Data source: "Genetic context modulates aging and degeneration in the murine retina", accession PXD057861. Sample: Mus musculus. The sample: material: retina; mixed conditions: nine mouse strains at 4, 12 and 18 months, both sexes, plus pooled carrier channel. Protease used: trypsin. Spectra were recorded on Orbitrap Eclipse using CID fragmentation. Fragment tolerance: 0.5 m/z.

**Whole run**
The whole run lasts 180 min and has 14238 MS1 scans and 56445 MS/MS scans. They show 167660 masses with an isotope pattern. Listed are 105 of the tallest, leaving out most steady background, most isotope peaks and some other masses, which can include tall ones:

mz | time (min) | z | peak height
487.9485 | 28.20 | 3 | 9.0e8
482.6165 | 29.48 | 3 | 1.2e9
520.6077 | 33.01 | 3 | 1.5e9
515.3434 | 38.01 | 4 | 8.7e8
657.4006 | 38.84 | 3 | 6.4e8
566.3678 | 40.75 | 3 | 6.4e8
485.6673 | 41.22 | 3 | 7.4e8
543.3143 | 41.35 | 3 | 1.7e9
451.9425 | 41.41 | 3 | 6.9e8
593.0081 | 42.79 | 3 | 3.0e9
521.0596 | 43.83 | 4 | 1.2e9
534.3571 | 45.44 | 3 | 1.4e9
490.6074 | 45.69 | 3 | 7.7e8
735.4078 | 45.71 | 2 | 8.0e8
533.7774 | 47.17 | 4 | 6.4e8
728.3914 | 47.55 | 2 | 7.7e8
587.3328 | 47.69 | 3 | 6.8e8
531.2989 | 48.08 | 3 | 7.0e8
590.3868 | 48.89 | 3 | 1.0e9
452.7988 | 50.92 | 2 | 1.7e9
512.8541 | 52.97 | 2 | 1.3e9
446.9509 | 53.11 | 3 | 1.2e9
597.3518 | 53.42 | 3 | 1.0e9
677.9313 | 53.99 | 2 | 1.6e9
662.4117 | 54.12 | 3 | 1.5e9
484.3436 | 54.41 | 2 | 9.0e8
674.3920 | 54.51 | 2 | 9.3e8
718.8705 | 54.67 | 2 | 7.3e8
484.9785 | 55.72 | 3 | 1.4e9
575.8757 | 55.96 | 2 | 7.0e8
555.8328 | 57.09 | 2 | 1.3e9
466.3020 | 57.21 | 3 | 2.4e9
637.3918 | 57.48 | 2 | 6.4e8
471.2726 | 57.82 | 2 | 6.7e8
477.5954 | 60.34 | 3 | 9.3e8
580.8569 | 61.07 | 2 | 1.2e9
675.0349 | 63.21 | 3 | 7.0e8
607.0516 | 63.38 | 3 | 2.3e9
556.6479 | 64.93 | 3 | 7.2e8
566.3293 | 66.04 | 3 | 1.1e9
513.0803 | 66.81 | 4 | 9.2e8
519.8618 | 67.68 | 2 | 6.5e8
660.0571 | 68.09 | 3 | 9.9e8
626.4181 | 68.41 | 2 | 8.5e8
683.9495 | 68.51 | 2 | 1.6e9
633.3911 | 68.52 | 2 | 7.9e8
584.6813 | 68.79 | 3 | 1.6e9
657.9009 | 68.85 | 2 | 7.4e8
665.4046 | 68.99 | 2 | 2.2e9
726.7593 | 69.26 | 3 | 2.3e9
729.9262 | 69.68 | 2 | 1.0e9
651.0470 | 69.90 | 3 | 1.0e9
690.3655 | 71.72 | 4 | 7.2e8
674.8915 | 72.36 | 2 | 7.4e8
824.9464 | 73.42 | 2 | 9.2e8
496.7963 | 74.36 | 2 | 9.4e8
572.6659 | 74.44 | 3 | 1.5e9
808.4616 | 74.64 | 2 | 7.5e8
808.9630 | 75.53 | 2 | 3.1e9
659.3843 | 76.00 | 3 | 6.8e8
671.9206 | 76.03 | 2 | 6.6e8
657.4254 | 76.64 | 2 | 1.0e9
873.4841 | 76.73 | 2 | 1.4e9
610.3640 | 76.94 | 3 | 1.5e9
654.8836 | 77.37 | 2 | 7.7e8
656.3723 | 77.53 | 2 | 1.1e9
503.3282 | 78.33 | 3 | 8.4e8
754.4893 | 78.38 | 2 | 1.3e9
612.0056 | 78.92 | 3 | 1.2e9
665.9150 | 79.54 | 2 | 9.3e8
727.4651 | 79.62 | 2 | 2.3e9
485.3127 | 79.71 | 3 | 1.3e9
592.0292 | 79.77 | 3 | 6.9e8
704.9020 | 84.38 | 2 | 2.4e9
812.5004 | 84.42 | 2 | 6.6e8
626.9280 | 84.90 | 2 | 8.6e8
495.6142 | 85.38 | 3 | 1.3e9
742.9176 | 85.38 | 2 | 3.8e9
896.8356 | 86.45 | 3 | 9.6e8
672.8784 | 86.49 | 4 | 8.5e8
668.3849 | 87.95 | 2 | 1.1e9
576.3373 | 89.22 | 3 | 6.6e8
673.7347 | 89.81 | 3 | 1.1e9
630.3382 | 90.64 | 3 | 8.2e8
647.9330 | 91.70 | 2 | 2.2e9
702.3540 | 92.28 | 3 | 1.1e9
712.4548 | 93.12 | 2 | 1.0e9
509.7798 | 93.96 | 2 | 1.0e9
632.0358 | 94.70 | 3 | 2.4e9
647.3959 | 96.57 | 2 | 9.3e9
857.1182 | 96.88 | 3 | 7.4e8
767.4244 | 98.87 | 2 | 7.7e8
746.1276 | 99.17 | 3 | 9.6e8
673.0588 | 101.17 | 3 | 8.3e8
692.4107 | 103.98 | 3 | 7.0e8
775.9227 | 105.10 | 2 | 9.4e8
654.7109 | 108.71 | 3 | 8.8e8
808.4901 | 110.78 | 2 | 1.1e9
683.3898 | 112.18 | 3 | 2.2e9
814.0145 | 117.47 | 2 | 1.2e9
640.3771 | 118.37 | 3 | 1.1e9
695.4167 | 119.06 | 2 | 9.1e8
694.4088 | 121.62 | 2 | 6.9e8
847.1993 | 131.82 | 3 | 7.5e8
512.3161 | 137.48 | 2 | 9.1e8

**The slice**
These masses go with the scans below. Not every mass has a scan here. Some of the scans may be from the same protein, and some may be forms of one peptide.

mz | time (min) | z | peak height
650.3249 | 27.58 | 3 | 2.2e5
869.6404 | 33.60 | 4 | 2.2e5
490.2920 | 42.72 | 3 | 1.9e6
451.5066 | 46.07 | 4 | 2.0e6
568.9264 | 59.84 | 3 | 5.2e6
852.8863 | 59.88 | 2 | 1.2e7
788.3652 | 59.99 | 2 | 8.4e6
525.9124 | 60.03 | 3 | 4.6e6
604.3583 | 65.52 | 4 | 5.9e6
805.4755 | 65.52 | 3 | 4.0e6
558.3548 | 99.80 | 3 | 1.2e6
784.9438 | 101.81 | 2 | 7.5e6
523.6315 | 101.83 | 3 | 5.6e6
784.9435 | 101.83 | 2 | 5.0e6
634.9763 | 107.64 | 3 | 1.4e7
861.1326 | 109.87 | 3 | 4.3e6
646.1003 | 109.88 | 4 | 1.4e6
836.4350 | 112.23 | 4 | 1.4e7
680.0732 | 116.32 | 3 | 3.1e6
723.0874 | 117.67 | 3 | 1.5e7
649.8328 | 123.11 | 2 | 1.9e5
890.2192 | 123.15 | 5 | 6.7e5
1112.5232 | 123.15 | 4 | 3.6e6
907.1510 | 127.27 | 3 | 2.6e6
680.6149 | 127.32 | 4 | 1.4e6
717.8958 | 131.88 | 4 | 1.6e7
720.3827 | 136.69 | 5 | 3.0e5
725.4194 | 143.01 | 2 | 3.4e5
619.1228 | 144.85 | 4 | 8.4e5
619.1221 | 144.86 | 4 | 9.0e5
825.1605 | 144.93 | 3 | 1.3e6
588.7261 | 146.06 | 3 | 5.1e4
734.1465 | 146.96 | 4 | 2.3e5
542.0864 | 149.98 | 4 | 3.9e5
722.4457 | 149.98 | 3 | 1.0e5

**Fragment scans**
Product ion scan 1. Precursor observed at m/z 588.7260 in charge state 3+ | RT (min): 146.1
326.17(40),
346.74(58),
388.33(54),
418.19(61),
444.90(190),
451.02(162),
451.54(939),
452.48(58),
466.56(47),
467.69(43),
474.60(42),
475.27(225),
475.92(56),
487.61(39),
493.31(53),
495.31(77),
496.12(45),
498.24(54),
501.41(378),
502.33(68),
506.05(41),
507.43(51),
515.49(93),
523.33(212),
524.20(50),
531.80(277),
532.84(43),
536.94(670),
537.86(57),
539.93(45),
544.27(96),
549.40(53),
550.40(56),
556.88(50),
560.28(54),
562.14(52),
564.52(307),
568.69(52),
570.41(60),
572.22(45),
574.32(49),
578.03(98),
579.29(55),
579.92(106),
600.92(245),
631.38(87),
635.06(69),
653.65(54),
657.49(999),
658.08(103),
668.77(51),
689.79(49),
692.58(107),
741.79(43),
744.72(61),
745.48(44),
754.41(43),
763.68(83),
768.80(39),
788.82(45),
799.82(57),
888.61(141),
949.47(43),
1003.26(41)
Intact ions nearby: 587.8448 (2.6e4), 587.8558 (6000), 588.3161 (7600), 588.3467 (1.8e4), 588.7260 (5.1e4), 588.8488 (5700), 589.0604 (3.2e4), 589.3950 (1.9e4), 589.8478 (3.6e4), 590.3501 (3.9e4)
Match: [+304.2071]-LLPLFLAQLK[+304.2071]
Reliability: very strong
Alternative assignments: none in contention
Source protein: Serine/threonine-protein phosphatase 2A 65 kDa regulatory subunit A alpha isoform (Ppp2r1a, Q76MZ3) (or a close relative)
Fragment ions: y1 451.54; y2 564.52; y3 692.58; y4 763.68; b5 888.61; b5^2+ 444.90; b6^2+ 501.41; b7^2+ 536.94; b8^2+ 600.92; b9^2+ 657.49; y1 iso1 452.48

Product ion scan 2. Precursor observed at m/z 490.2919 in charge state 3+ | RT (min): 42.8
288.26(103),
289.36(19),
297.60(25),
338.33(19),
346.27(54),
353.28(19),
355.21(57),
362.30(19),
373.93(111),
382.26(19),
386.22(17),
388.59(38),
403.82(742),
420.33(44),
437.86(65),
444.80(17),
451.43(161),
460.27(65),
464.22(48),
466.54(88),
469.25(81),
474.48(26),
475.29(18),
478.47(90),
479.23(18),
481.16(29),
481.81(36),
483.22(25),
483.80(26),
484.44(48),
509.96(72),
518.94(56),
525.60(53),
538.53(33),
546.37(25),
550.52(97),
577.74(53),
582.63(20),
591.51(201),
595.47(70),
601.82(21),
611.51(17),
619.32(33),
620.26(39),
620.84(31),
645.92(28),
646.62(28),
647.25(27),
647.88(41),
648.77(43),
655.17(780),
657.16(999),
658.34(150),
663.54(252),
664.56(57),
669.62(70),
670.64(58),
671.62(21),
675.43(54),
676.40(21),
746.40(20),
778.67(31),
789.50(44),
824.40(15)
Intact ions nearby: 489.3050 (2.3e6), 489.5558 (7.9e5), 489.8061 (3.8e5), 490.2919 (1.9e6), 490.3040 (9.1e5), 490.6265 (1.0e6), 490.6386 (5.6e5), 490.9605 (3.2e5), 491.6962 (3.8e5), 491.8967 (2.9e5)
Match: [+304.2071]-QIEAQGSK[+304.2071]
Reliability: strong
Alternative assignments: none in contention
Source protein: Peptidyl-prolyl cis-trans isomerase E (Ppie, Q9QZH3)
Fragment ions: y1 451.43; y2 538.53; y3 595.47; b2 546.37; b3 675.43; b4 746.40; b4^2+ 373.93; b6^2+ 466.54; b3 iso1 676.40

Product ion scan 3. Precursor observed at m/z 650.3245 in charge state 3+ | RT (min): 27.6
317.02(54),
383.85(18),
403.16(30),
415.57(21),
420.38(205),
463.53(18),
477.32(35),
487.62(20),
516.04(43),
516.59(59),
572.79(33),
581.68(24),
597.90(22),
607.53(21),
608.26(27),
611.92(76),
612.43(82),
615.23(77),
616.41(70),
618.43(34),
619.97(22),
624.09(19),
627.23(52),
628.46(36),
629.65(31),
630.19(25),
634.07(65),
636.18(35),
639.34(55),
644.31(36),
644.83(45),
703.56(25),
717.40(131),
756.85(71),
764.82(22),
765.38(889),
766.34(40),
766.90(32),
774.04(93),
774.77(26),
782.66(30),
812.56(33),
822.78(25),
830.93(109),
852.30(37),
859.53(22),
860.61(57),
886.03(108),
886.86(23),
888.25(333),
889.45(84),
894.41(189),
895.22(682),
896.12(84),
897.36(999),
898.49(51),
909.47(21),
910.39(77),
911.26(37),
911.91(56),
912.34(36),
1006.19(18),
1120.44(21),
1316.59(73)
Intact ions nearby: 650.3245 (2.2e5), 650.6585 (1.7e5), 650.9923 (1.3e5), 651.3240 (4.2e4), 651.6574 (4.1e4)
Match: [+304.2071]-DGRPVNSNC[+57.0215]EINNR
Reliability: very strong
Alternative assignments: none in contention
Source protein: Pericentriolar material 1 protein (Pcm1, Q9R0L6)
Fragment ions: y9 1120.44; y11 1316.59; y13^2+ 765.38; b1 420.38; b2 477.32; b7^2+ 516.04; b10^2+ 717.40; b11^2+ 774.04; b12^2+ 830.93; b13^2+ 888.25; b5-NH3 812.56

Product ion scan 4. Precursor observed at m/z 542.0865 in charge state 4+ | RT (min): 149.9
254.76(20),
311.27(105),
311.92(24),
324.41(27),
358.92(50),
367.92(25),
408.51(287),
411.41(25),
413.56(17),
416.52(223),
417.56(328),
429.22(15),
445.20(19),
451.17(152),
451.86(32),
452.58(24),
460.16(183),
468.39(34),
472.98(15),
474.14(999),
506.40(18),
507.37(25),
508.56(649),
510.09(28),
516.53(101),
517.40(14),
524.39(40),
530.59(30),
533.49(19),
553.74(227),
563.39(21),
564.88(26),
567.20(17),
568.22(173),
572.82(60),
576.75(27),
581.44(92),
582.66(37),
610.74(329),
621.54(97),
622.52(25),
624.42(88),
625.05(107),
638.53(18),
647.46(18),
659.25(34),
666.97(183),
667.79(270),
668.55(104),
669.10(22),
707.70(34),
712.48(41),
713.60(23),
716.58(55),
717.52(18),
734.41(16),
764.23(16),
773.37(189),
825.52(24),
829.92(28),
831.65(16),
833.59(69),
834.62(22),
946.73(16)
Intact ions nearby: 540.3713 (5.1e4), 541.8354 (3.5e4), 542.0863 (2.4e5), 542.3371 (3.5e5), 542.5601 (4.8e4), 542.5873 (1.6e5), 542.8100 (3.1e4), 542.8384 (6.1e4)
Match: [+304.2071]-SALASVIMGLSPILGK[+304.2071]
Reliability: very strong
Alternative assignments: none in contention
Source protein: Serine/threonine-protein phosphatase 2A 65 kDa regulatory subunit A alpha isoform (Ppp2r1a, Q76MZ3)
Fragment ions: y2 508.56; y3 621.54; y3^2+ 311.27; y5^2+ 416.52; y6^2+ 460.16; y7^2+ 516.53; y9^2+ 610.74; y10^2+ 666.97; b6 833.59; b6^2+ 417.56; b7^2+ 474.14; b9^2+ 568.22; b10^2+ 624.42; b13^2+ 773.37; y3 iso1 622.52; b6 iso1 834.62

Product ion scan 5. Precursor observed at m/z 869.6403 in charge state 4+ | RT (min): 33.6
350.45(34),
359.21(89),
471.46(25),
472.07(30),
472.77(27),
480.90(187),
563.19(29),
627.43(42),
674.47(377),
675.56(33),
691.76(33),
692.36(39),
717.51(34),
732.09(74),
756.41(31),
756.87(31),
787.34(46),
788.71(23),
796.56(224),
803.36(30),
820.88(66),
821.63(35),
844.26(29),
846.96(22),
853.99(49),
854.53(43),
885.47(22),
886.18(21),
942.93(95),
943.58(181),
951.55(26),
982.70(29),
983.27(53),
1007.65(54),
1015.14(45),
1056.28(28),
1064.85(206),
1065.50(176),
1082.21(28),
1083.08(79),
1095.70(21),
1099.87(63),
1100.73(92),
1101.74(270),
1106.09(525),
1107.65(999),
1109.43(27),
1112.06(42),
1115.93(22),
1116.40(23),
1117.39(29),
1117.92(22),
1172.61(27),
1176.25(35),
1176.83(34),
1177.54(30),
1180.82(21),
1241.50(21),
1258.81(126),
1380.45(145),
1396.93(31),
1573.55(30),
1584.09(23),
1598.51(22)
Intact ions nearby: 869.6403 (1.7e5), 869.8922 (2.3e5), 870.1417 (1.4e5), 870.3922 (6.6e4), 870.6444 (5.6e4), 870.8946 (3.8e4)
Match: [+304.2071]-EK[+304.2071]EEEEEEEDEDASGGDQDQEERR
Reliability: very strong
Alternative assignments: none in contention
Source protein: Double-strand-break repair protein rad21 homolog (Rad21, Q61550)
Fragment ions: y5 717.51; y5^2+ 359.21; y7^2+ 480.90; y12^2+ 674.47; y13^2+ 732.09; y14^2+ 796.56; y15^2+ 853.99; y19^2+ 1112.06; b5^2+ 627.43; b7^2+ 756.41; b8^2+ 820.88; b9^2+ 885.47; b10^2+ 942.93; b11^2+ 1007.65; b12^2+ 1064.85; b13^2+ 1100.73; b17^2+ 1258.81; b19^2+ 1380.45; b4-NH3 1107.65

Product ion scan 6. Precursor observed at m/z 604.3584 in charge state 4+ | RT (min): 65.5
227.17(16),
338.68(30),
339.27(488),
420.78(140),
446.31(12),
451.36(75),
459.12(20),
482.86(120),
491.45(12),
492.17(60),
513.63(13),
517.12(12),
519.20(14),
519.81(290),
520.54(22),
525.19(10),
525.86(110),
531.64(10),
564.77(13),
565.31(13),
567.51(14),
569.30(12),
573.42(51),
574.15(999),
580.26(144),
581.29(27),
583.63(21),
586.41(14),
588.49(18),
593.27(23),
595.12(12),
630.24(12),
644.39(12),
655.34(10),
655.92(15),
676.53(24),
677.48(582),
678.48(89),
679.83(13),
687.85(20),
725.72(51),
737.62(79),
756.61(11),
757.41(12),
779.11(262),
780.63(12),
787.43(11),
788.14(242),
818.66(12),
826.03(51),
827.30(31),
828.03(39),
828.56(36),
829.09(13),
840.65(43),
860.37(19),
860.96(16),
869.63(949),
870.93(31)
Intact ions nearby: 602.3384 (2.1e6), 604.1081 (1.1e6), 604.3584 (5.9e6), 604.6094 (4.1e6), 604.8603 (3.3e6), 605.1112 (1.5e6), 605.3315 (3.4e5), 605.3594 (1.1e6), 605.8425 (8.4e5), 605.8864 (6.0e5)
Match: [+304.2071]-VQK[+304.2071]PPTDVTYPEK[+304.2071]
Reliability: very strong
Alternative assignments: none in contention
Source protein: NADH dehydrogenase (Ubiquinone) flavoprotein 3 (Ndufv3, Q91WP8)
Fragment ions: y1 451.36; y3 677.48; y3^2+ 339.27; y4 840.65; y4^2+ 420.78; b3^2+ 482.86; b8^2+ 737.62; b9^2+ 788.14; b10^2+ 869.63; b9-H2O^2+ 779.11; y2 or b5^2+ 580.26; y3 iso1 678.48

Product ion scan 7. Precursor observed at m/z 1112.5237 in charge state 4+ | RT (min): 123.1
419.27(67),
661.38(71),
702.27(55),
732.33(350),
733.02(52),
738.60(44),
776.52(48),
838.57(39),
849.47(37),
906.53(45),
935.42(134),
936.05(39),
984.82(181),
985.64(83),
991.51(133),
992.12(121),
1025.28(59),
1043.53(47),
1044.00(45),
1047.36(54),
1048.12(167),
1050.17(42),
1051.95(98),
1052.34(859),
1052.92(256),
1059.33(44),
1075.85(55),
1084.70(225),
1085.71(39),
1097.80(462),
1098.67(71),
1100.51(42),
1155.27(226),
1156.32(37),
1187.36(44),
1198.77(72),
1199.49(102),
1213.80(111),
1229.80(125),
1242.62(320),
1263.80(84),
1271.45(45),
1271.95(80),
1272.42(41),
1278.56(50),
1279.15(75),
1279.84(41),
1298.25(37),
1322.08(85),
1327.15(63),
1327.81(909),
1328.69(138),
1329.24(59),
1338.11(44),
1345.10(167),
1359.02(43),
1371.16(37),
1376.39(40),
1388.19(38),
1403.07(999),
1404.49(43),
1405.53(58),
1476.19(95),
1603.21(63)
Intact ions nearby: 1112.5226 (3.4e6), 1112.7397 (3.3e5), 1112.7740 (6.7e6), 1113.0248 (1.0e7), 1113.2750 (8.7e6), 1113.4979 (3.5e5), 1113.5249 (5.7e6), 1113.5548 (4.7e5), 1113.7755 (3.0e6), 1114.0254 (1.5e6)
Match: [+42.0106]-AEPQPASSGLTDETAFSC[+57.0215]C[+57.0215]SDPDPSTK[+304.2071]DFLLQQTMLR
Reliability: strong
Alternative assignments: none in contention
Source protein: Lactoylglutathione lyase (Glo1, Q9CPU0)
Fragment ions: y3 419.27; y6 776.52; y14^2+ 991.51; y16^2+ 1097.80; y17^2+ 1155.27; y18^2+ 1198.77; y19^2+ 1278.56; y21^3+ 935.42; y22^2+ 1476.19; y25^3+ 1084.70; y30^3+ 1242.62

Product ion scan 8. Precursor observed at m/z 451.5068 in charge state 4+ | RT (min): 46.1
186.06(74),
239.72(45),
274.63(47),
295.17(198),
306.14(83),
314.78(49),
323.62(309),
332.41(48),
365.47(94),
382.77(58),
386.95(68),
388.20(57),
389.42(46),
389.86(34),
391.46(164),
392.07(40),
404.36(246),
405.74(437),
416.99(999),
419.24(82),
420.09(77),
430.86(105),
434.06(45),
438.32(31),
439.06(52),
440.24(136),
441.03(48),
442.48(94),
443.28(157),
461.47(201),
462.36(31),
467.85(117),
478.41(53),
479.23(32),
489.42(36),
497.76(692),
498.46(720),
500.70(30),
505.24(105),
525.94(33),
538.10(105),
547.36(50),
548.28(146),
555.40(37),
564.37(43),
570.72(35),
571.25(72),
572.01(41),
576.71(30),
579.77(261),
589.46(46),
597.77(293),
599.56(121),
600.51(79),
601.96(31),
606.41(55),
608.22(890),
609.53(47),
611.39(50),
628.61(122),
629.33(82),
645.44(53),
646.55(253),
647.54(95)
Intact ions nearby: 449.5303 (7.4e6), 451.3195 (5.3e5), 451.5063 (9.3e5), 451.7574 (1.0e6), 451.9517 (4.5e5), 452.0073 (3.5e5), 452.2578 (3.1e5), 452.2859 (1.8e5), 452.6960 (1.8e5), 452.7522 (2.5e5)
Match: [+304.2071]-VGQGYPHDPPK[+304.2071]
Reliability: very strong
Alternative assignments: none in contention
Source protein: NEDD8-conjugating enzyme Ubc12 (Ube2m, P61082)
Fragment ions: y2 548.28; y3 645.44; y6^2+ 497.76; y8^2+ 608.22; b1 404.36; b2 461.47; b3 589.46; b4 646.55; y7^2+ or b8^2+ 579.77; b2 iso1 462.36; b4 iso1 647.54

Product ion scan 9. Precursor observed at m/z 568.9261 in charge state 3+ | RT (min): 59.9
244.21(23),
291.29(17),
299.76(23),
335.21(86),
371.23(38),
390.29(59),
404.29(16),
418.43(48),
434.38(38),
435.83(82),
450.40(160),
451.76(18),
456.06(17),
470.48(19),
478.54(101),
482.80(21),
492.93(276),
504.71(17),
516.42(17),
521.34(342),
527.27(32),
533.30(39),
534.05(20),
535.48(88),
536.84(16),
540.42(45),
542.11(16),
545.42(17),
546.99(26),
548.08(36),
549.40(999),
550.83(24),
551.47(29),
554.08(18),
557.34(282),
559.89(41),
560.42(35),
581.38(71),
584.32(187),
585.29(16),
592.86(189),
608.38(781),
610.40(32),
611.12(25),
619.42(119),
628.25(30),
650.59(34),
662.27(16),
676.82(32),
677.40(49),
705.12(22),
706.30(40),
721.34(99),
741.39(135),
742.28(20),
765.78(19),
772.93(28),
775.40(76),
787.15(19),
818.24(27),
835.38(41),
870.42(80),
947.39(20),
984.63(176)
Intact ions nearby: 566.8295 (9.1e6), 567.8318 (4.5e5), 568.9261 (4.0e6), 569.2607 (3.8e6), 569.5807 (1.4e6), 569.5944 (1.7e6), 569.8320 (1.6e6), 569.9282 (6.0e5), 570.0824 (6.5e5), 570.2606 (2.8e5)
Match: [+304.2071]-EFC[+57.0215]ENLSADC[+57.0215]R
Reliability: very strong
Alternative assignments: none in contention
Source protein: Serine/threonine-protein phosphatase 2A 65 kDa regulatory subunit A alpha isoform (Ppp2r1a, Q76MZ3)
Fragment ions: y2 335.21; y3 450.40; y4 521.34; y5 608.38; y6 721.34; y7 835.38; y7^2+ 418.43; y8^2+ 482.80; b1 434.38; b2 581.38; b3 741.39; b4 870.42; b4^2+ 435.83; b5 984.63; b5^2+ 492.93; b6^2+ 549.40; b7^2+ 592.86; b8-H2O^2+ 619.42; b9-H2O^2+ 676.82; b3 iso1 742.28

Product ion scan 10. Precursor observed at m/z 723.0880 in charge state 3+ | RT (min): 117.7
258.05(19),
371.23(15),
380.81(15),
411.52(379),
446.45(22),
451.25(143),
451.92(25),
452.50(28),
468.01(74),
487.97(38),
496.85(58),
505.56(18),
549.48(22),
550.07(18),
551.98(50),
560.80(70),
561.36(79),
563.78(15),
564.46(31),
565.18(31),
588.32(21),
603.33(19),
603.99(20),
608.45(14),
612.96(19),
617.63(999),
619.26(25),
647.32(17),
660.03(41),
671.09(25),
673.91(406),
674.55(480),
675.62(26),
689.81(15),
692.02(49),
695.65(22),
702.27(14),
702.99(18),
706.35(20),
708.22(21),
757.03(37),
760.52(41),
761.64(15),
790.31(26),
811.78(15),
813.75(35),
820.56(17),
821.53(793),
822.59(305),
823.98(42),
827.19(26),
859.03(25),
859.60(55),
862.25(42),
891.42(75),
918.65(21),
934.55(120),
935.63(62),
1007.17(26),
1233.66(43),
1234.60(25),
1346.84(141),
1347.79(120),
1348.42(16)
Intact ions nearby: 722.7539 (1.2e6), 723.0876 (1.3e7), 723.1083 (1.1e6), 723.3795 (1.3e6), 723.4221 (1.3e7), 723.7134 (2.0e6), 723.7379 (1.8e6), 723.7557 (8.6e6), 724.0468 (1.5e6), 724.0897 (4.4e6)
Match: [+304.2071]-ENVIMTQILPC[+57.0215]IK[+304.2071]
Reliability: very strong
Alternative assignments: none in contention
Source protein: Serine/threonine-protein phosphatase 2A 65 kDa regulatory subunit A alpha isoform (Ppp2r1a, Q76MZ3)
Fragment ions: y1 451.25; y2 564.46; y4 821.53; y4^2+ 411.52; y5 934.55; y5^2+ 468.01; y7^2+ 588.32; b4 760.52; b5 891.42; b6^2+ 496.85; b7^2+ 560.80; b8 1233.66; b8^2+ 617.63; b9 1346.84; b9^2+ 673.91; b7-H2O^2+ 551.98; a3 619.26; b4 iso1 761.64; y4 iso1 822.59; y5 iso1 935.63; b8 iso1 1234.60; b9 iso1 1347.79

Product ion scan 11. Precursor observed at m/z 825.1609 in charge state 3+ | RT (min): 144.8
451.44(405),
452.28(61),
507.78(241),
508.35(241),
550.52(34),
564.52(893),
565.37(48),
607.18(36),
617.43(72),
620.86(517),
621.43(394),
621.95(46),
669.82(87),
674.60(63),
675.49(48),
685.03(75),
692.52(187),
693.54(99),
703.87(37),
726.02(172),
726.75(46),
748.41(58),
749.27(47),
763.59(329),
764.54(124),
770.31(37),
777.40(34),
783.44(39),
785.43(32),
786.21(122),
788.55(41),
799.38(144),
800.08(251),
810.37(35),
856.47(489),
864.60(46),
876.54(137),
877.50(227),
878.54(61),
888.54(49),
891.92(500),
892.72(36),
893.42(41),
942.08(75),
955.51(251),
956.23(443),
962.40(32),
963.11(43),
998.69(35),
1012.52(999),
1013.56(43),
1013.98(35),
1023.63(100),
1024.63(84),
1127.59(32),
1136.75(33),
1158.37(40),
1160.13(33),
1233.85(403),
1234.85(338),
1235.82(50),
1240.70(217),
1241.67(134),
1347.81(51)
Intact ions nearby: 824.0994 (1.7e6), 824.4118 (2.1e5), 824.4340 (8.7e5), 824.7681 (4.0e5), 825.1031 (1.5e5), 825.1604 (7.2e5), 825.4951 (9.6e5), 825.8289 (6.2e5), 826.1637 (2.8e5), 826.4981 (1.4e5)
Against scan 1, this peptide measures about 709.30 Da heavier. The peaks in common include scan 1's y1, y2, y3 and y4. Moved by the same mass, divided by the ion's charge: that scan's b6^2+ to 856.47 (b12^2+ here), b7^2+ to 891.92 (b13^2+ here), b8^2+ to 955.51 (b14^2+ here), b9^2+ to 1012.52 (b15^2+ here).
Match: [+304.2071]-DNTIEHLLPLFLAQLK[+304.2071]
Reliability: very strong
Alternative assignments: none in contention
Source protein: Serine/threonine-protein phosphatase 2A 65 kDa regulatory subunit A alpha isoform (Ppp2r1a, Q76MZ3)
Fragment ions: y1 451.44; y2 564.52; y3 692.52; y4 763.59; y5 876.54; y6 1023.63; y7 1136.75; y8 1233.85; b4 748.41; b5 877.50; b6^2+ 507.78; b7 1127.59; b8 1240.70; b8^2+ 620.86; b9^2+ 669.82; b10^2+ 726.02; b12^2+ 856.47; b13^2+ 891.92; b14^2+ 955.51; b15^2+ 1012.52; y11^2+ or b11^2+ 799.38; y1 iso1 452.28; y2 iso1 565.37; y3 iso1 693.54; y4 iso1 764.54; b5 iso1 878.54; y8 iso1 1234.85; b8 iso1 1241.67

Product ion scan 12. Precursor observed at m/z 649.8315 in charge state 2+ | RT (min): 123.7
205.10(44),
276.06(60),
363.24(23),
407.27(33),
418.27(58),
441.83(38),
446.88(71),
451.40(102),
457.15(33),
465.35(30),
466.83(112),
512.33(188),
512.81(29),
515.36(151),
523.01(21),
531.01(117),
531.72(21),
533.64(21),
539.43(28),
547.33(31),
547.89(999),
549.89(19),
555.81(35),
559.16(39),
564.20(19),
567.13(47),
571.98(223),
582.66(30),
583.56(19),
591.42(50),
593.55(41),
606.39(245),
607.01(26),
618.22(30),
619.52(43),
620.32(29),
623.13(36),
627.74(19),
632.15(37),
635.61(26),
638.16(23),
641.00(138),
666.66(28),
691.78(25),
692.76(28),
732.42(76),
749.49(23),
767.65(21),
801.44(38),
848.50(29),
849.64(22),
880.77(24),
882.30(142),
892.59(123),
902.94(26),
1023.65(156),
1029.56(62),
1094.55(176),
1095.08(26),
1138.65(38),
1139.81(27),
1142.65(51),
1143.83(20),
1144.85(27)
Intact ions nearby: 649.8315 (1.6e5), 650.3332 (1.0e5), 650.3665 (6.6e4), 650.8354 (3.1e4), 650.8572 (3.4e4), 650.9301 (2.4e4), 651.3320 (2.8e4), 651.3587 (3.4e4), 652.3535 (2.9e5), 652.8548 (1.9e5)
Match: [+304.2071]-LNSLC[+57.0215]MAW
Reliability: very strong
Alternative assignments: none in contention
Source protein: Serine/threonine-protein phosphatase 2A 65 kDa regulatory subunit A alpha isoform (Ppp2r1a, Q76MZ3) (or a close relative)
Fragment ions: y1 205.10; y2 276.06; y3 407.27; y4 567.13; b1 418.27; b3 619.52; b4 732.42; b5 892.59; b6 1023.65; b7 1094.55; b2-NH3 515.36; a3 591.42; precursor-H2O^2+ 641.00

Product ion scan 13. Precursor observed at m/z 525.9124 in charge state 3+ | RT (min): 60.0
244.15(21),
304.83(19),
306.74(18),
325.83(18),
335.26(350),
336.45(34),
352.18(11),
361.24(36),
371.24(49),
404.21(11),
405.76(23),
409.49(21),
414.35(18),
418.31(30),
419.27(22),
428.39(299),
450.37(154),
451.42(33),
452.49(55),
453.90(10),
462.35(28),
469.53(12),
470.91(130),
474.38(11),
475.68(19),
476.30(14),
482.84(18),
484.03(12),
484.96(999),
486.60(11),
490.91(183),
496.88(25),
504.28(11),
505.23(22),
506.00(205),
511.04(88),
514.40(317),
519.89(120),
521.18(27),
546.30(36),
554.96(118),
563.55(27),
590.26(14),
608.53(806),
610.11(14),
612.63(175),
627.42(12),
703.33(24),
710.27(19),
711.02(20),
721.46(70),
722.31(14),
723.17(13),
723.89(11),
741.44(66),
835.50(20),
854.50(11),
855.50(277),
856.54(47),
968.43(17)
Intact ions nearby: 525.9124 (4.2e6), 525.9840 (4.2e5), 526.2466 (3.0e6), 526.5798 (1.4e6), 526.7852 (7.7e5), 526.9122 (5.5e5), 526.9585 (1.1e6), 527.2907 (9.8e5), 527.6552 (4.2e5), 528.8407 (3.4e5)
Compared with scan 9, the neutral mass is about 129.04 Da lighter. Shared peaks include that scan's y2, y3, y4, y5, y6, y7 and y7^2+. Shifted by that mass, divided by the ion's charge: scan 9's b2 to 452.49 (b1 here), b4 to 741.44 (b3 here), b5 to 855.50 (b4 here), b5^2+ to 428.39 (b4^2+ here), b6^2+ to 484.96 (b5^2+ here).
Match: [+304.2071]-FC[+57.0215]ENLSADC[+57.0215]R
Reliability: very strong
Alternative assignments: none in contention
Source protein: Serine/threonine-protein phosphatase 2A 65 kDa regulatory subunit A alpha isoform (Ppp2r1a, Q76MZ3)
Fragment ions: y2 335.26; y3 450.37; y4 521.18; y5 608.53; y6 721.46; y6^2+ 361.24; y7 835.50; y7^2+ 418.31; b1 452.49; b3 741.44; b4 855.50; b4^2+ 428.39; b5^2+ 484.96; y7-H2O^2+ 409.49; b7-H2O^2+ 554.96; b2 or b8-H2O^2+ 612.63; y3 iso1 451.42; y6 iso1 722.31; b4 iso1 856.54

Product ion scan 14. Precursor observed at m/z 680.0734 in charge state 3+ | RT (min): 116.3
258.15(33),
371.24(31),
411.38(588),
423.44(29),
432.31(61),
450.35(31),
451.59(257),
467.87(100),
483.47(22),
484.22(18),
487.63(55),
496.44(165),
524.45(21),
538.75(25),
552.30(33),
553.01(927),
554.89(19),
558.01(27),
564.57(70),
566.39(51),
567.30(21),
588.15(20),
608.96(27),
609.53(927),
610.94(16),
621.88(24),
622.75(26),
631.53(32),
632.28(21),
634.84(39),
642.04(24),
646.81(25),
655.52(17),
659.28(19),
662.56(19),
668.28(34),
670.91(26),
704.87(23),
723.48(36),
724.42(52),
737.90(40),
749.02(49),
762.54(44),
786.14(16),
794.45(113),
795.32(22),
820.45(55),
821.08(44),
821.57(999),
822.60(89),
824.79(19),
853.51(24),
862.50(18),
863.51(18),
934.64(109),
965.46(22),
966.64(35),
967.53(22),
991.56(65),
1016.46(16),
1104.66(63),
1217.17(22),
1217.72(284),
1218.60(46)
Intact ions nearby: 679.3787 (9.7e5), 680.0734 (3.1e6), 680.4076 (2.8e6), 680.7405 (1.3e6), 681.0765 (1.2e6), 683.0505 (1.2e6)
Against scan 10, this peptide measures about 129.04 Da lighter. Recurring here: that scan's y2, y4, y4^2+, y5 and y5^2+. Shifted by that mass, divided by the ion's charge: scan 10's b4 to 631.53 (b3 here), b5 to 762.54 (b4 here), b7^2+ to 496.44 (b6^2+ here), b8 to 1104.66 (b7 here), b8^2+ to 553.01 (b7^2+ here).
Match: [+304.2071]-NVIMTQILPC[+57.0215]IK[+304.2071]
Reliability: very strong
Alternative assignments: none in contention
Source protein: Serine/threonine-protein phosphatase 2A 65 kDa regulatory subunit A alpha isoform (Ppp2r1a, Q76MZ3)
Fragment ions: y2 564.57; y3 724.42; y4 821.57; y4^2+ 411.38; y5 934.64; y5^2+ 467.87; y6^2+ 524.45; b3 631.53; b4 762.54; b5 863.51; b6 991.56; b6^2+ 496.44; b7 1104.66; b7^2+ 553.01; b8 1217.72; b8^2+ 609.53; b10^2+ 737.90; b11^2+ 794.45; y4 iso1 822.60; b8 iso1 1218.60

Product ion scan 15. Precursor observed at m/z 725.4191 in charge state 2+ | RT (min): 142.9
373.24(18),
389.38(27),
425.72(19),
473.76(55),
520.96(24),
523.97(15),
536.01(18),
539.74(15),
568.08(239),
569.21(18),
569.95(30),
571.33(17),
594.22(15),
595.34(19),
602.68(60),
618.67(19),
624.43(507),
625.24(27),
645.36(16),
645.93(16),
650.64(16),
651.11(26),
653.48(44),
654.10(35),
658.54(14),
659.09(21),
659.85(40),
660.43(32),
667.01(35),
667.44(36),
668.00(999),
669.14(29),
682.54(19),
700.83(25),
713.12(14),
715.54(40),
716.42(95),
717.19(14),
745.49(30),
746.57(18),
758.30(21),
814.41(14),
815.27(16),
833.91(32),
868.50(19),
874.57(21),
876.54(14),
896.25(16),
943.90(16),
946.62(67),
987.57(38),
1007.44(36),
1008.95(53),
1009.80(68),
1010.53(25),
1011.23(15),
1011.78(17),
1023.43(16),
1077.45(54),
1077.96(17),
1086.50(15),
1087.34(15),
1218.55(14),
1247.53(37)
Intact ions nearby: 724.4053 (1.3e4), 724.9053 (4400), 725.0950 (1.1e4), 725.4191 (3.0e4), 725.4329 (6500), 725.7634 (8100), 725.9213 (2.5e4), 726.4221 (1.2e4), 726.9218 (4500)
Match: [+304.2071]-SALASVIMGLSP
Reliability: strong
Alternative assignments: none in contention
Source protein: Serine/threonine-protein phosphatase 2A 65 kDa regulatory subunit A alpha isoform (Ppp2r1a, Q76MZ3)
Fragment ions: y9 874.57; y10 987.57; b7 946.62; b8 1077.45; b9^2+ 568.08

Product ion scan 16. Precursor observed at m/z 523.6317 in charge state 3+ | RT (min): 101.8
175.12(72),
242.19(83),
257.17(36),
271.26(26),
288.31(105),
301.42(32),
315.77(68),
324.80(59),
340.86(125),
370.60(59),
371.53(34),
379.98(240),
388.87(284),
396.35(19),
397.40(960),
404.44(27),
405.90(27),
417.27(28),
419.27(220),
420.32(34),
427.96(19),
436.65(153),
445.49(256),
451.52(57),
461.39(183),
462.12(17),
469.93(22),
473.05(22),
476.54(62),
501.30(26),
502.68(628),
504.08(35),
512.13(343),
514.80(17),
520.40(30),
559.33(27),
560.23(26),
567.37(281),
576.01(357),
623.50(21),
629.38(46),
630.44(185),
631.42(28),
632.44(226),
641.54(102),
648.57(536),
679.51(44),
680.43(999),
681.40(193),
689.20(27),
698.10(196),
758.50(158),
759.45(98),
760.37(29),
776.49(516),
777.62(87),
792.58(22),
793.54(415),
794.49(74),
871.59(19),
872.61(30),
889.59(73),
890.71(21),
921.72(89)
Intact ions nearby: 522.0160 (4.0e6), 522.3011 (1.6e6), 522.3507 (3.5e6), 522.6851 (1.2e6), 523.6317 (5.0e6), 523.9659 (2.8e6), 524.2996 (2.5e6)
Match: [+304.2071]-DFLLQQTMLR
Reliability: very strong
Alternative assignments: none in contention
Source protein: Lactoylglutathione lyase (Glo1, Q9CPU0)
Fragment ions: y1 175.12; y2 288.31; y3 419.27; y4 520.40; y5 648.57; y5^2+ 324.80; y6 776.49; y6^2+ 388.87; y7 889.59; y7^2+ 445.49; b2 567.37; b3 680.43; b3^2+ 340.86; b4 793.54; b4^2+ 397.40; b5 921.72; b5^2+ 461.39; b7^2+ 576.01; b8^2+ 641.54; b9^2+ 698.10; y2-NH3 271.26; y5-H2O 630.44; y6-H2O 758.50; y6-H2O^2+ 379.98; b8-H2O^2+ 632.44; b3 iso1 681.40; y6-H2O iso1 759.45; y6 iso1 777.62; b4 iso1 794.49; y7 iso1 890.71

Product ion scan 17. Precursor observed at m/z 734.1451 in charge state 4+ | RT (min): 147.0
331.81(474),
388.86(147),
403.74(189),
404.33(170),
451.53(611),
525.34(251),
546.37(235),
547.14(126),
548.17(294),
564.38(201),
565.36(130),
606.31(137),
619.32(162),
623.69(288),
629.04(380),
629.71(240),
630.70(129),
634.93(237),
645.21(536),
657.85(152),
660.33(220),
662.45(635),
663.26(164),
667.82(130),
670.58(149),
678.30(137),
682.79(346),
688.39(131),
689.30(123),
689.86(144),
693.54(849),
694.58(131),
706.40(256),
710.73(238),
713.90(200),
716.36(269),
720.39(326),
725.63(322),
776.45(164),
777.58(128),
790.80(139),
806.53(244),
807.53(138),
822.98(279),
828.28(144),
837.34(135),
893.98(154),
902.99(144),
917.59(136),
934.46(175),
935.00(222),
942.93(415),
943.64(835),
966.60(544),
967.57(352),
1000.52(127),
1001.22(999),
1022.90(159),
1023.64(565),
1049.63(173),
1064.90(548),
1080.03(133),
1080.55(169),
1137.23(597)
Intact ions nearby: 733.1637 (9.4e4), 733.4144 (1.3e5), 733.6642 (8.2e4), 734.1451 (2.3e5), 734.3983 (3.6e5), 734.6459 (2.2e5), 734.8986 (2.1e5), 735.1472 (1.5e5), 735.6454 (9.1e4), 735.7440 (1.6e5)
Match: [+304.2071]-GLAFIQDPDGYWIEILNPNK[+304.2071] with a sodium ion in place of a proton (+21.982 Da) (unlocalised)
Reliability: strong
Alternative assignments: none in contention
Source protein: Lactoylglutathione lyase (Glo1, Q9CPU0)
Fragment ions: y1 451.53; y3 662.45; y3^2+ 331.81; y4 776.45; y4^2+ 388.86; y11^2+ 837.34; y13^2+ 942.93; y14^2+ 1000.52; y15^2+ 1064.90; b3 546.37; b4 693.54; b5 806.53; b7 1049.63; b14^2+ 966.60; b6-NH3 917.59; y3 iso1 663.26; b4 iso1 694.58; b5 iso1 807.53

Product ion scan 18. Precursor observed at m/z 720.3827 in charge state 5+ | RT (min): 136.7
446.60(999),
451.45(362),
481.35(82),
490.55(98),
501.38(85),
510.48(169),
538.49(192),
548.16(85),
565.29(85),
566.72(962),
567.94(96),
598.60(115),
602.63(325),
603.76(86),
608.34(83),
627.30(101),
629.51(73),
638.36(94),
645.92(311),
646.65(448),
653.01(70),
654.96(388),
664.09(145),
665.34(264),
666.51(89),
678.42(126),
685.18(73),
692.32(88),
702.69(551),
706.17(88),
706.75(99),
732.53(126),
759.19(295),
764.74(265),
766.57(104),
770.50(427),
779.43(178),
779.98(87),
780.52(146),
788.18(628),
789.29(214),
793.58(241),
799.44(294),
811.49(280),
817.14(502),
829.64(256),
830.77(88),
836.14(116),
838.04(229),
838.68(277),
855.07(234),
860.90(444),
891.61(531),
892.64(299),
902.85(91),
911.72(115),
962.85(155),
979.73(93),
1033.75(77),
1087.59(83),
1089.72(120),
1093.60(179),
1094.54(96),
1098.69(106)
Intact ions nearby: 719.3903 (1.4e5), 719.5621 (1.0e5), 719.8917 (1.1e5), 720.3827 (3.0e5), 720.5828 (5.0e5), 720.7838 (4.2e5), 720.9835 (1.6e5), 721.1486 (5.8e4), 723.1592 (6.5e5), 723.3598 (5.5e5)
Match: [+304.2071]-ETPFLSNPGTNLVFEDEISALQPEVDK[+304.2071]
Reliability: very strong
Alternative assignments: none in contention
Source protein: 5'-nucleotidase (Nt5e, Q61503)
Fragment ions: y1 451.45; y5 891.61; y5^2+ 446.60; y8^2+ 602.63; y9^2+ 645.92; y10^2+ 702.69; y14^2+ 962.85; b6 979.73; b7 1093.60; b13^2+ 838.04; b14^2+ 911.72; b16^2+ 1033.75; b7 iso1 1094.54

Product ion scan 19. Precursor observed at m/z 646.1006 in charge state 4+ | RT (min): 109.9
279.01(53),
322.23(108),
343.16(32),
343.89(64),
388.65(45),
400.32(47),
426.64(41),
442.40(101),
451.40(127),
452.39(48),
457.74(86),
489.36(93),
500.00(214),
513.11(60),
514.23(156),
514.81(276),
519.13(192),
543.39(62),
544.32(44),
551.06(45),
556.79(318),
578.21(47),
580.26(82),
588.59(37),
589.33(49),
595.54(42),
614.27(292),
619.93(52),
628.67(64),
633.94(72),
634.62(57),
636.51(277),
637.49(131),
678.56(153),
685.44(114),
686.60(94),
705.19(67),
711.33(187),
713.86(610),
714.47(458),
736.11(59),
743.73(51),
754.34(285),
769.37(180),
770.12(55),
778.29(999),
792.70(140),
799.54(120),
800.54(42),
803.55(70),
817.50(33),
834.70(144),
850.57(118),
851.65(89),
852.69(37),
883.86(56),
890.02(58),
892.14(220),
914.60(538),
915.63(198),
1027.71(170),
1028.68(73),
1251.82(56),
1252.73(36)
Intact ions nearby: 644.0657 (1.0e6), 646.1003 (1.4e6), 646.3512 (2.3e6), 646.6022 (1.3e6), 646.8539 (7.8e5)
Match: [+304.2071]-LAFYDLQEADLDK[+304.2071]EFR
Reliability: very strong
Alternative assignments: none in contention
Source protein: 2-oxoglutarate dehydrogenase-like, mitochondrial (Ogdhl, B2RXT3)
Fragment ions: y2 322.23; y3 451.40; y4^2+ 442.40; y5^2+ 500.00; y9^2+ 713.86; y10^2+ 778.29; y10^3+ 519.13; y11^2+ 834.70; y11^3+ 556.79; y12^2+ 892.14; b2 489.36; b3 636.51; b4 799.54; b5 914.60; b6 1027.71; b9^2+ 678.56; b10^2+ 736.11; b11^2+ 792.70; b8-H2O^2+ 633.94; y3 iso1 452.39; b3 iso1 637.49; b4 iso1 800.54; b5 iso1 915.63; b6 iso1 1028.68

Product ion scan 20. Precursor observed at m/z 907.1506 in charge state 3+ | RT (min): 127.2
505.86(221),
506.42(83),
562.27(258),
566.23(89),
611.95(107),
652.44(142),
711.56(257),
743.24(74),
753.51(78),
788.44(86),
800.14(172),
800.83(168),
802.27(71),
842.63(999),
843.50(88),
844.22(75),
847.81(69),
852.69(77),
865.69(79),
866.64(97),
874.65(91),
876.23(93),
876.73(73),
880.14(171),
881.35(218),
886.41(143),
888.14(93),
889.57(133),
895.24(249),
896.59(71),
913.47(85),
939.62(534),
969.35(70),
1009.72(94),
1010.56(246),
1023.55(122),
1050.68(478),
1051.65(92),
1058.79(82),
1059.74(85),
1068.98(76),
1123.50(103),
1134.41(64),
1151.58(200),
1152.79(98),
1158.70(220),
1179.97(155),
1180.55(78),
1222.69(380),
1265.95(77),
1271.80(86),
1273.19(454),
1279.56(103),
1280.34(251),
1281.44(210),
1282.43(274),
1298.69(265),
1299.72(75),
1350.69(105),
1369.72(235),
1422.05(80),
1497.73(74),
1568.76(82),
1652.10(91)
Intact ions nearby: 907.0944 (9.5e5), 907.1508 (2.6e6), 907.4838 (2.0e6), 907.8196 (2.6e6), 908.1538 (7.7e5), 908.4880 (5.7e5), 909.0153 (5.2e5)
Match: [+304.2071]-VFTTQELVQAFTHAPAALEADR
Reliability: very strong
Alternative assignments: none in contention
Source protein: Activator of 90 kDa heat shock protein ATPase homolog 1 (Ahsa1, Q8BK64)
Fragment ions: y8 842.63; y9 913.47; y10 1050.68; y11 1151.58; y12 1298.69; y13 1369.72; y14 1497.73; y21^2+ 1158.70; b3 652.44; b4 753.51; b6 1010.56; b6^2+ 505.86; b8 1222.69; b9 1350.69; b10^2+ 711.56; b11 1568.76; b14^2+ 939.62; b16^2+ 1023.55; b21^2+ 1273.19; y9-NH3 896.59; b13-H2O^2+ 895.24; y8 iso1 843.50; y10 iso1 1051.65; y12 iso1 1299.72

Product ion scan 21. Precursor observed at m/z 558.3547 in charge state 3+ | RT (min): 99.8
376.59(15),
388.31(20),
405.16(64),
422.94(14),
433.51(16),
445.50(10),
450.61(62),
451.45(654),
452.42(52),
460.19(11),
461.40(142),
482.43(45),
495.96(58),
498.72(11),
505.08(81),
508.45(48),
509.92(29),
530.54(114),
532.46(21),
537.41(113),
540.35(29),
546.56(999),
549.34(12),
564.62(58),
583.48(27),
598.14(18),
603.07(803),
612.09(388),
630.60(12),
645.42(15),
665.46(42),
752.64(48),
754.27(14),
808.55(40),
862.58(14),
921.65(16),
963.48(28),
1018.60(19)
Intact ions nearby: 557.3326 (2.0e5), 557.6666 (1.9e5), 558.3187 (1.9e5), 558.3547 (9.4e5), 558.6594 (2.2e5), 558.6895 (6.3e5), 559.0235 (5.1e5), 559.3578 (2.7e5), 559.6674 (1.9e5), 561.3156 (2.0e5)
Match: [+304.2071]-AVGIYISTLK[+304.2071]
Reliability: very strong
Alternative assignments: none in contention
Source protein: Activator of 90 kDa heat shock protein ATPase homolog 1 (Ahsa1, Q8BK64)
Fragment ions: y1 451.45; y2 564.62; y3 665.46; y4 752.64; b3 532.46; b5 808.55; b6 921.65; b6^2+ 461.40; b7^2+ 505.08; b9^2+ 612.09; b7-H2O^2+ 495.96; b9-H2O^2+ 603.07; b8-H2O^2+ or y2-H2O 546.56

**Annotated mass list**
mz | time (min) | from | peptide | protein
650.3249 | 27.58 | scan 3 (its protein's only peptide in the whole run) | [+304.2071]-DGRPVNSNC[+57.0215]EINNR | Pcm1 (rests on one peptide)
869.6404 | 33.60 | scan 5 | [+304.2071]-EK[+304.2071]EEEEEEEDEDASGGDQDQEERR | Rad21
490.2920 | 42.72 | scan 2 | [+304.2071]-QIEAQGSK[+304.2071] | Ppie
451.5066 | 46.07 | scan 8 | [+304.2071]-VGQGYPHDPPK[+304.2071] | Ube2m
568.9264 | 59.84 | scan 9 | [+304.2071]-EFC[+57.0215]ENLSADC[+57.0215]R | Ppp2r1a
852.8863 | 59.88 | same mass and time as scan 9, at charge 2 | [+304.2071]-EFC[+57.0215]ENLSADC[+57.0215]R | Ppp2r1a
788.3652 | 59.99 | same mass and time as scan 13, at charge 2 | [+304.2071]-FC[+57.0215]ENLSADC[+57.0215]R | Ppp2r1a
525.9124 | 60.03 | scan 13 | [+304.2071]-FC[+57.0215]ENLSADC[+57.0215]R | Ppp2r1a
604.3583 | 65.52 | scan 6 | [+304.2071]-VQK[+304.2071]PPTDVTYPEK[+304.2071] | Ndufv3
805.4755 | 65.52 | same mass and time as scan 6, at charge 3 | [+304.2071]-VQK[+304.2071]PPTDVTYPEK[+304.2071] | Ndufv3
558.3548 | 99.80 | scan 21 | [+304.2071]-AVGIYISTLK[+304.2071] | Ahsa1
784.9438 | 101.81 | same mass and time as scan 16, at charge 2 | [+304.2071]-DFLLQQTMLR | Glo1
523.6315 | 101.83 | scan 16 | [+304.2071]-DFLLQQTMLR | Glo1
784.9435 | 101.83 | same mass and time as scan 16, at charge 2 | [+304.2071]-DFLLQQTMLR | Glo1
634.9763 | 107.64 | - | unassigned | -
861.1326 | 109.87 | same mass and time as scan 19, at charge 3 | [+304.2071]-LAFYDLQEADLDK[+304.2071]EFR | Ogdhl
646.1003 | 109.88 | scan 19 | [+304.2071]-LAFYDLQEADLDK[+304.2071]EFR | Ogdhl
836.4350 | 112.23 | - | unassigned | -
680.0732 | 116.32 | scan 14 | [+304.2071]-NVIMTQILPC[+57.0215]IK[+304.2071] | Ppp2r1a
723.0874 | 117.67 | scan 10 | [+304.2071]-ENVIMTQILPC[+57.0215]IK[+304.2071] | Ppp2r1a
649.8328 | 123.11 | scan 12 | [+304.2071]-LNSLC[+57.0215]MAW | Ppp2r1a (or a close relative)
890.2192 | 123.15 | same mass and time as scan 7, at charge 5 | [+42.0106]-AEPQPASSGLTDETAFSC[+57.0215]C[+57.0215]SDPDPSTK[+304.2071]DFLLQQTMLR | Glo1
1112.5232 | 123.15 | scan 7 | [+42.0106]-AEPQPASSGLTDETAFSC[+57.0215]C[+57.0215]SDPDPSTK[+304.2071]DFLLQQTMLR | Glo1
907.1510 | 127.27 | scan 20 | [+304.2071]-VFTTQELVQAFTHAPAALEADR | Ahsa1
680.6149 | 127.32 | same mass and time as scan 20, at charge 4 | [+304.2071]-VFTTQELVQAFTHAPAALEADR | Ahsa1
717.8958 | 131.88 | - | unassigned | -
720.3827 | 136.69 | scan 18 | [+304.2071]-ETPFLSNPGTNLVFEDEISALQPEVDK[+304.2071] | Nt5e
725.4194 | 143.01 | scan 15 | [+304.2071]-SALASVIMGLSP | Ppp2r1a
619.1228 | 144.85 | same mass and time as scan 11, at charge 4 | [+304.2071]-DNTIEHLLPLFLAQLK[+304.2071] | Ppp2r1a
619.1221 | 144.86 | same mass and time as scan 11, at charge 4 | [+304.2071]-DNTIEHLLPLFLAQLK[+304.2071] | Ppp2r1a
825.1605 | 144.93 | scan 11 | [+304.2071]-DNTIEHLLPLFLAQLK[+304.2071] | Ppp2r1a
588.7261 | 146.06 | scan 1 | [+304.2071]-LLPLFLAQLK[+304.2071] | Ppp2r1a (or a close relative)
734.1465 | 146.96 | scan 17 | [+304.2071]-GLAFIQDPDGYWIEILNPNK[+304.2071] with a sodium ion in place of a proton (+21.982 Da) (unlocalised) | Glo1
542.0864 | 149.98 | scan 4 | [+304.2071]-SALASVIMGLSPILGK[+304.2071] | Ppp2r1a
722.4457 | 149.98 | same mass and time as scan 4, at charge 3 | [+304.2071]-SALASVIMGLSPILGK[+304.2071] | Ppp2r1a

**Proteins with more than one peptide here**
- Scans 1, 4, 9, 10, 11, 12, 13, 14 and 15: 9 peptides of Serine/threonine-protein phosphatase 2A 65 kDa regulatory subunit A alpha isoform (Ppp2r1a, Q76MZ3). These scans cover residues 308-331, 343-374 and 443-450 of its 589 residues. 2 of the peptides could also come from a close relative.
- Scans 7, 16 and 17: 3 peptides of Lactoylglutathione lyase (Glo1, Q9CPU0). These scans cover residues 2-38 and 160-179 of its 184 residues.
- Scans 20 and 21: 2 peptides of Activator of 90 kDa heat shock protein ATPase homolog 1 (Ahsa1, Q8BK64). These scans cover residues 147-156 and 225-246 of its 338 residues.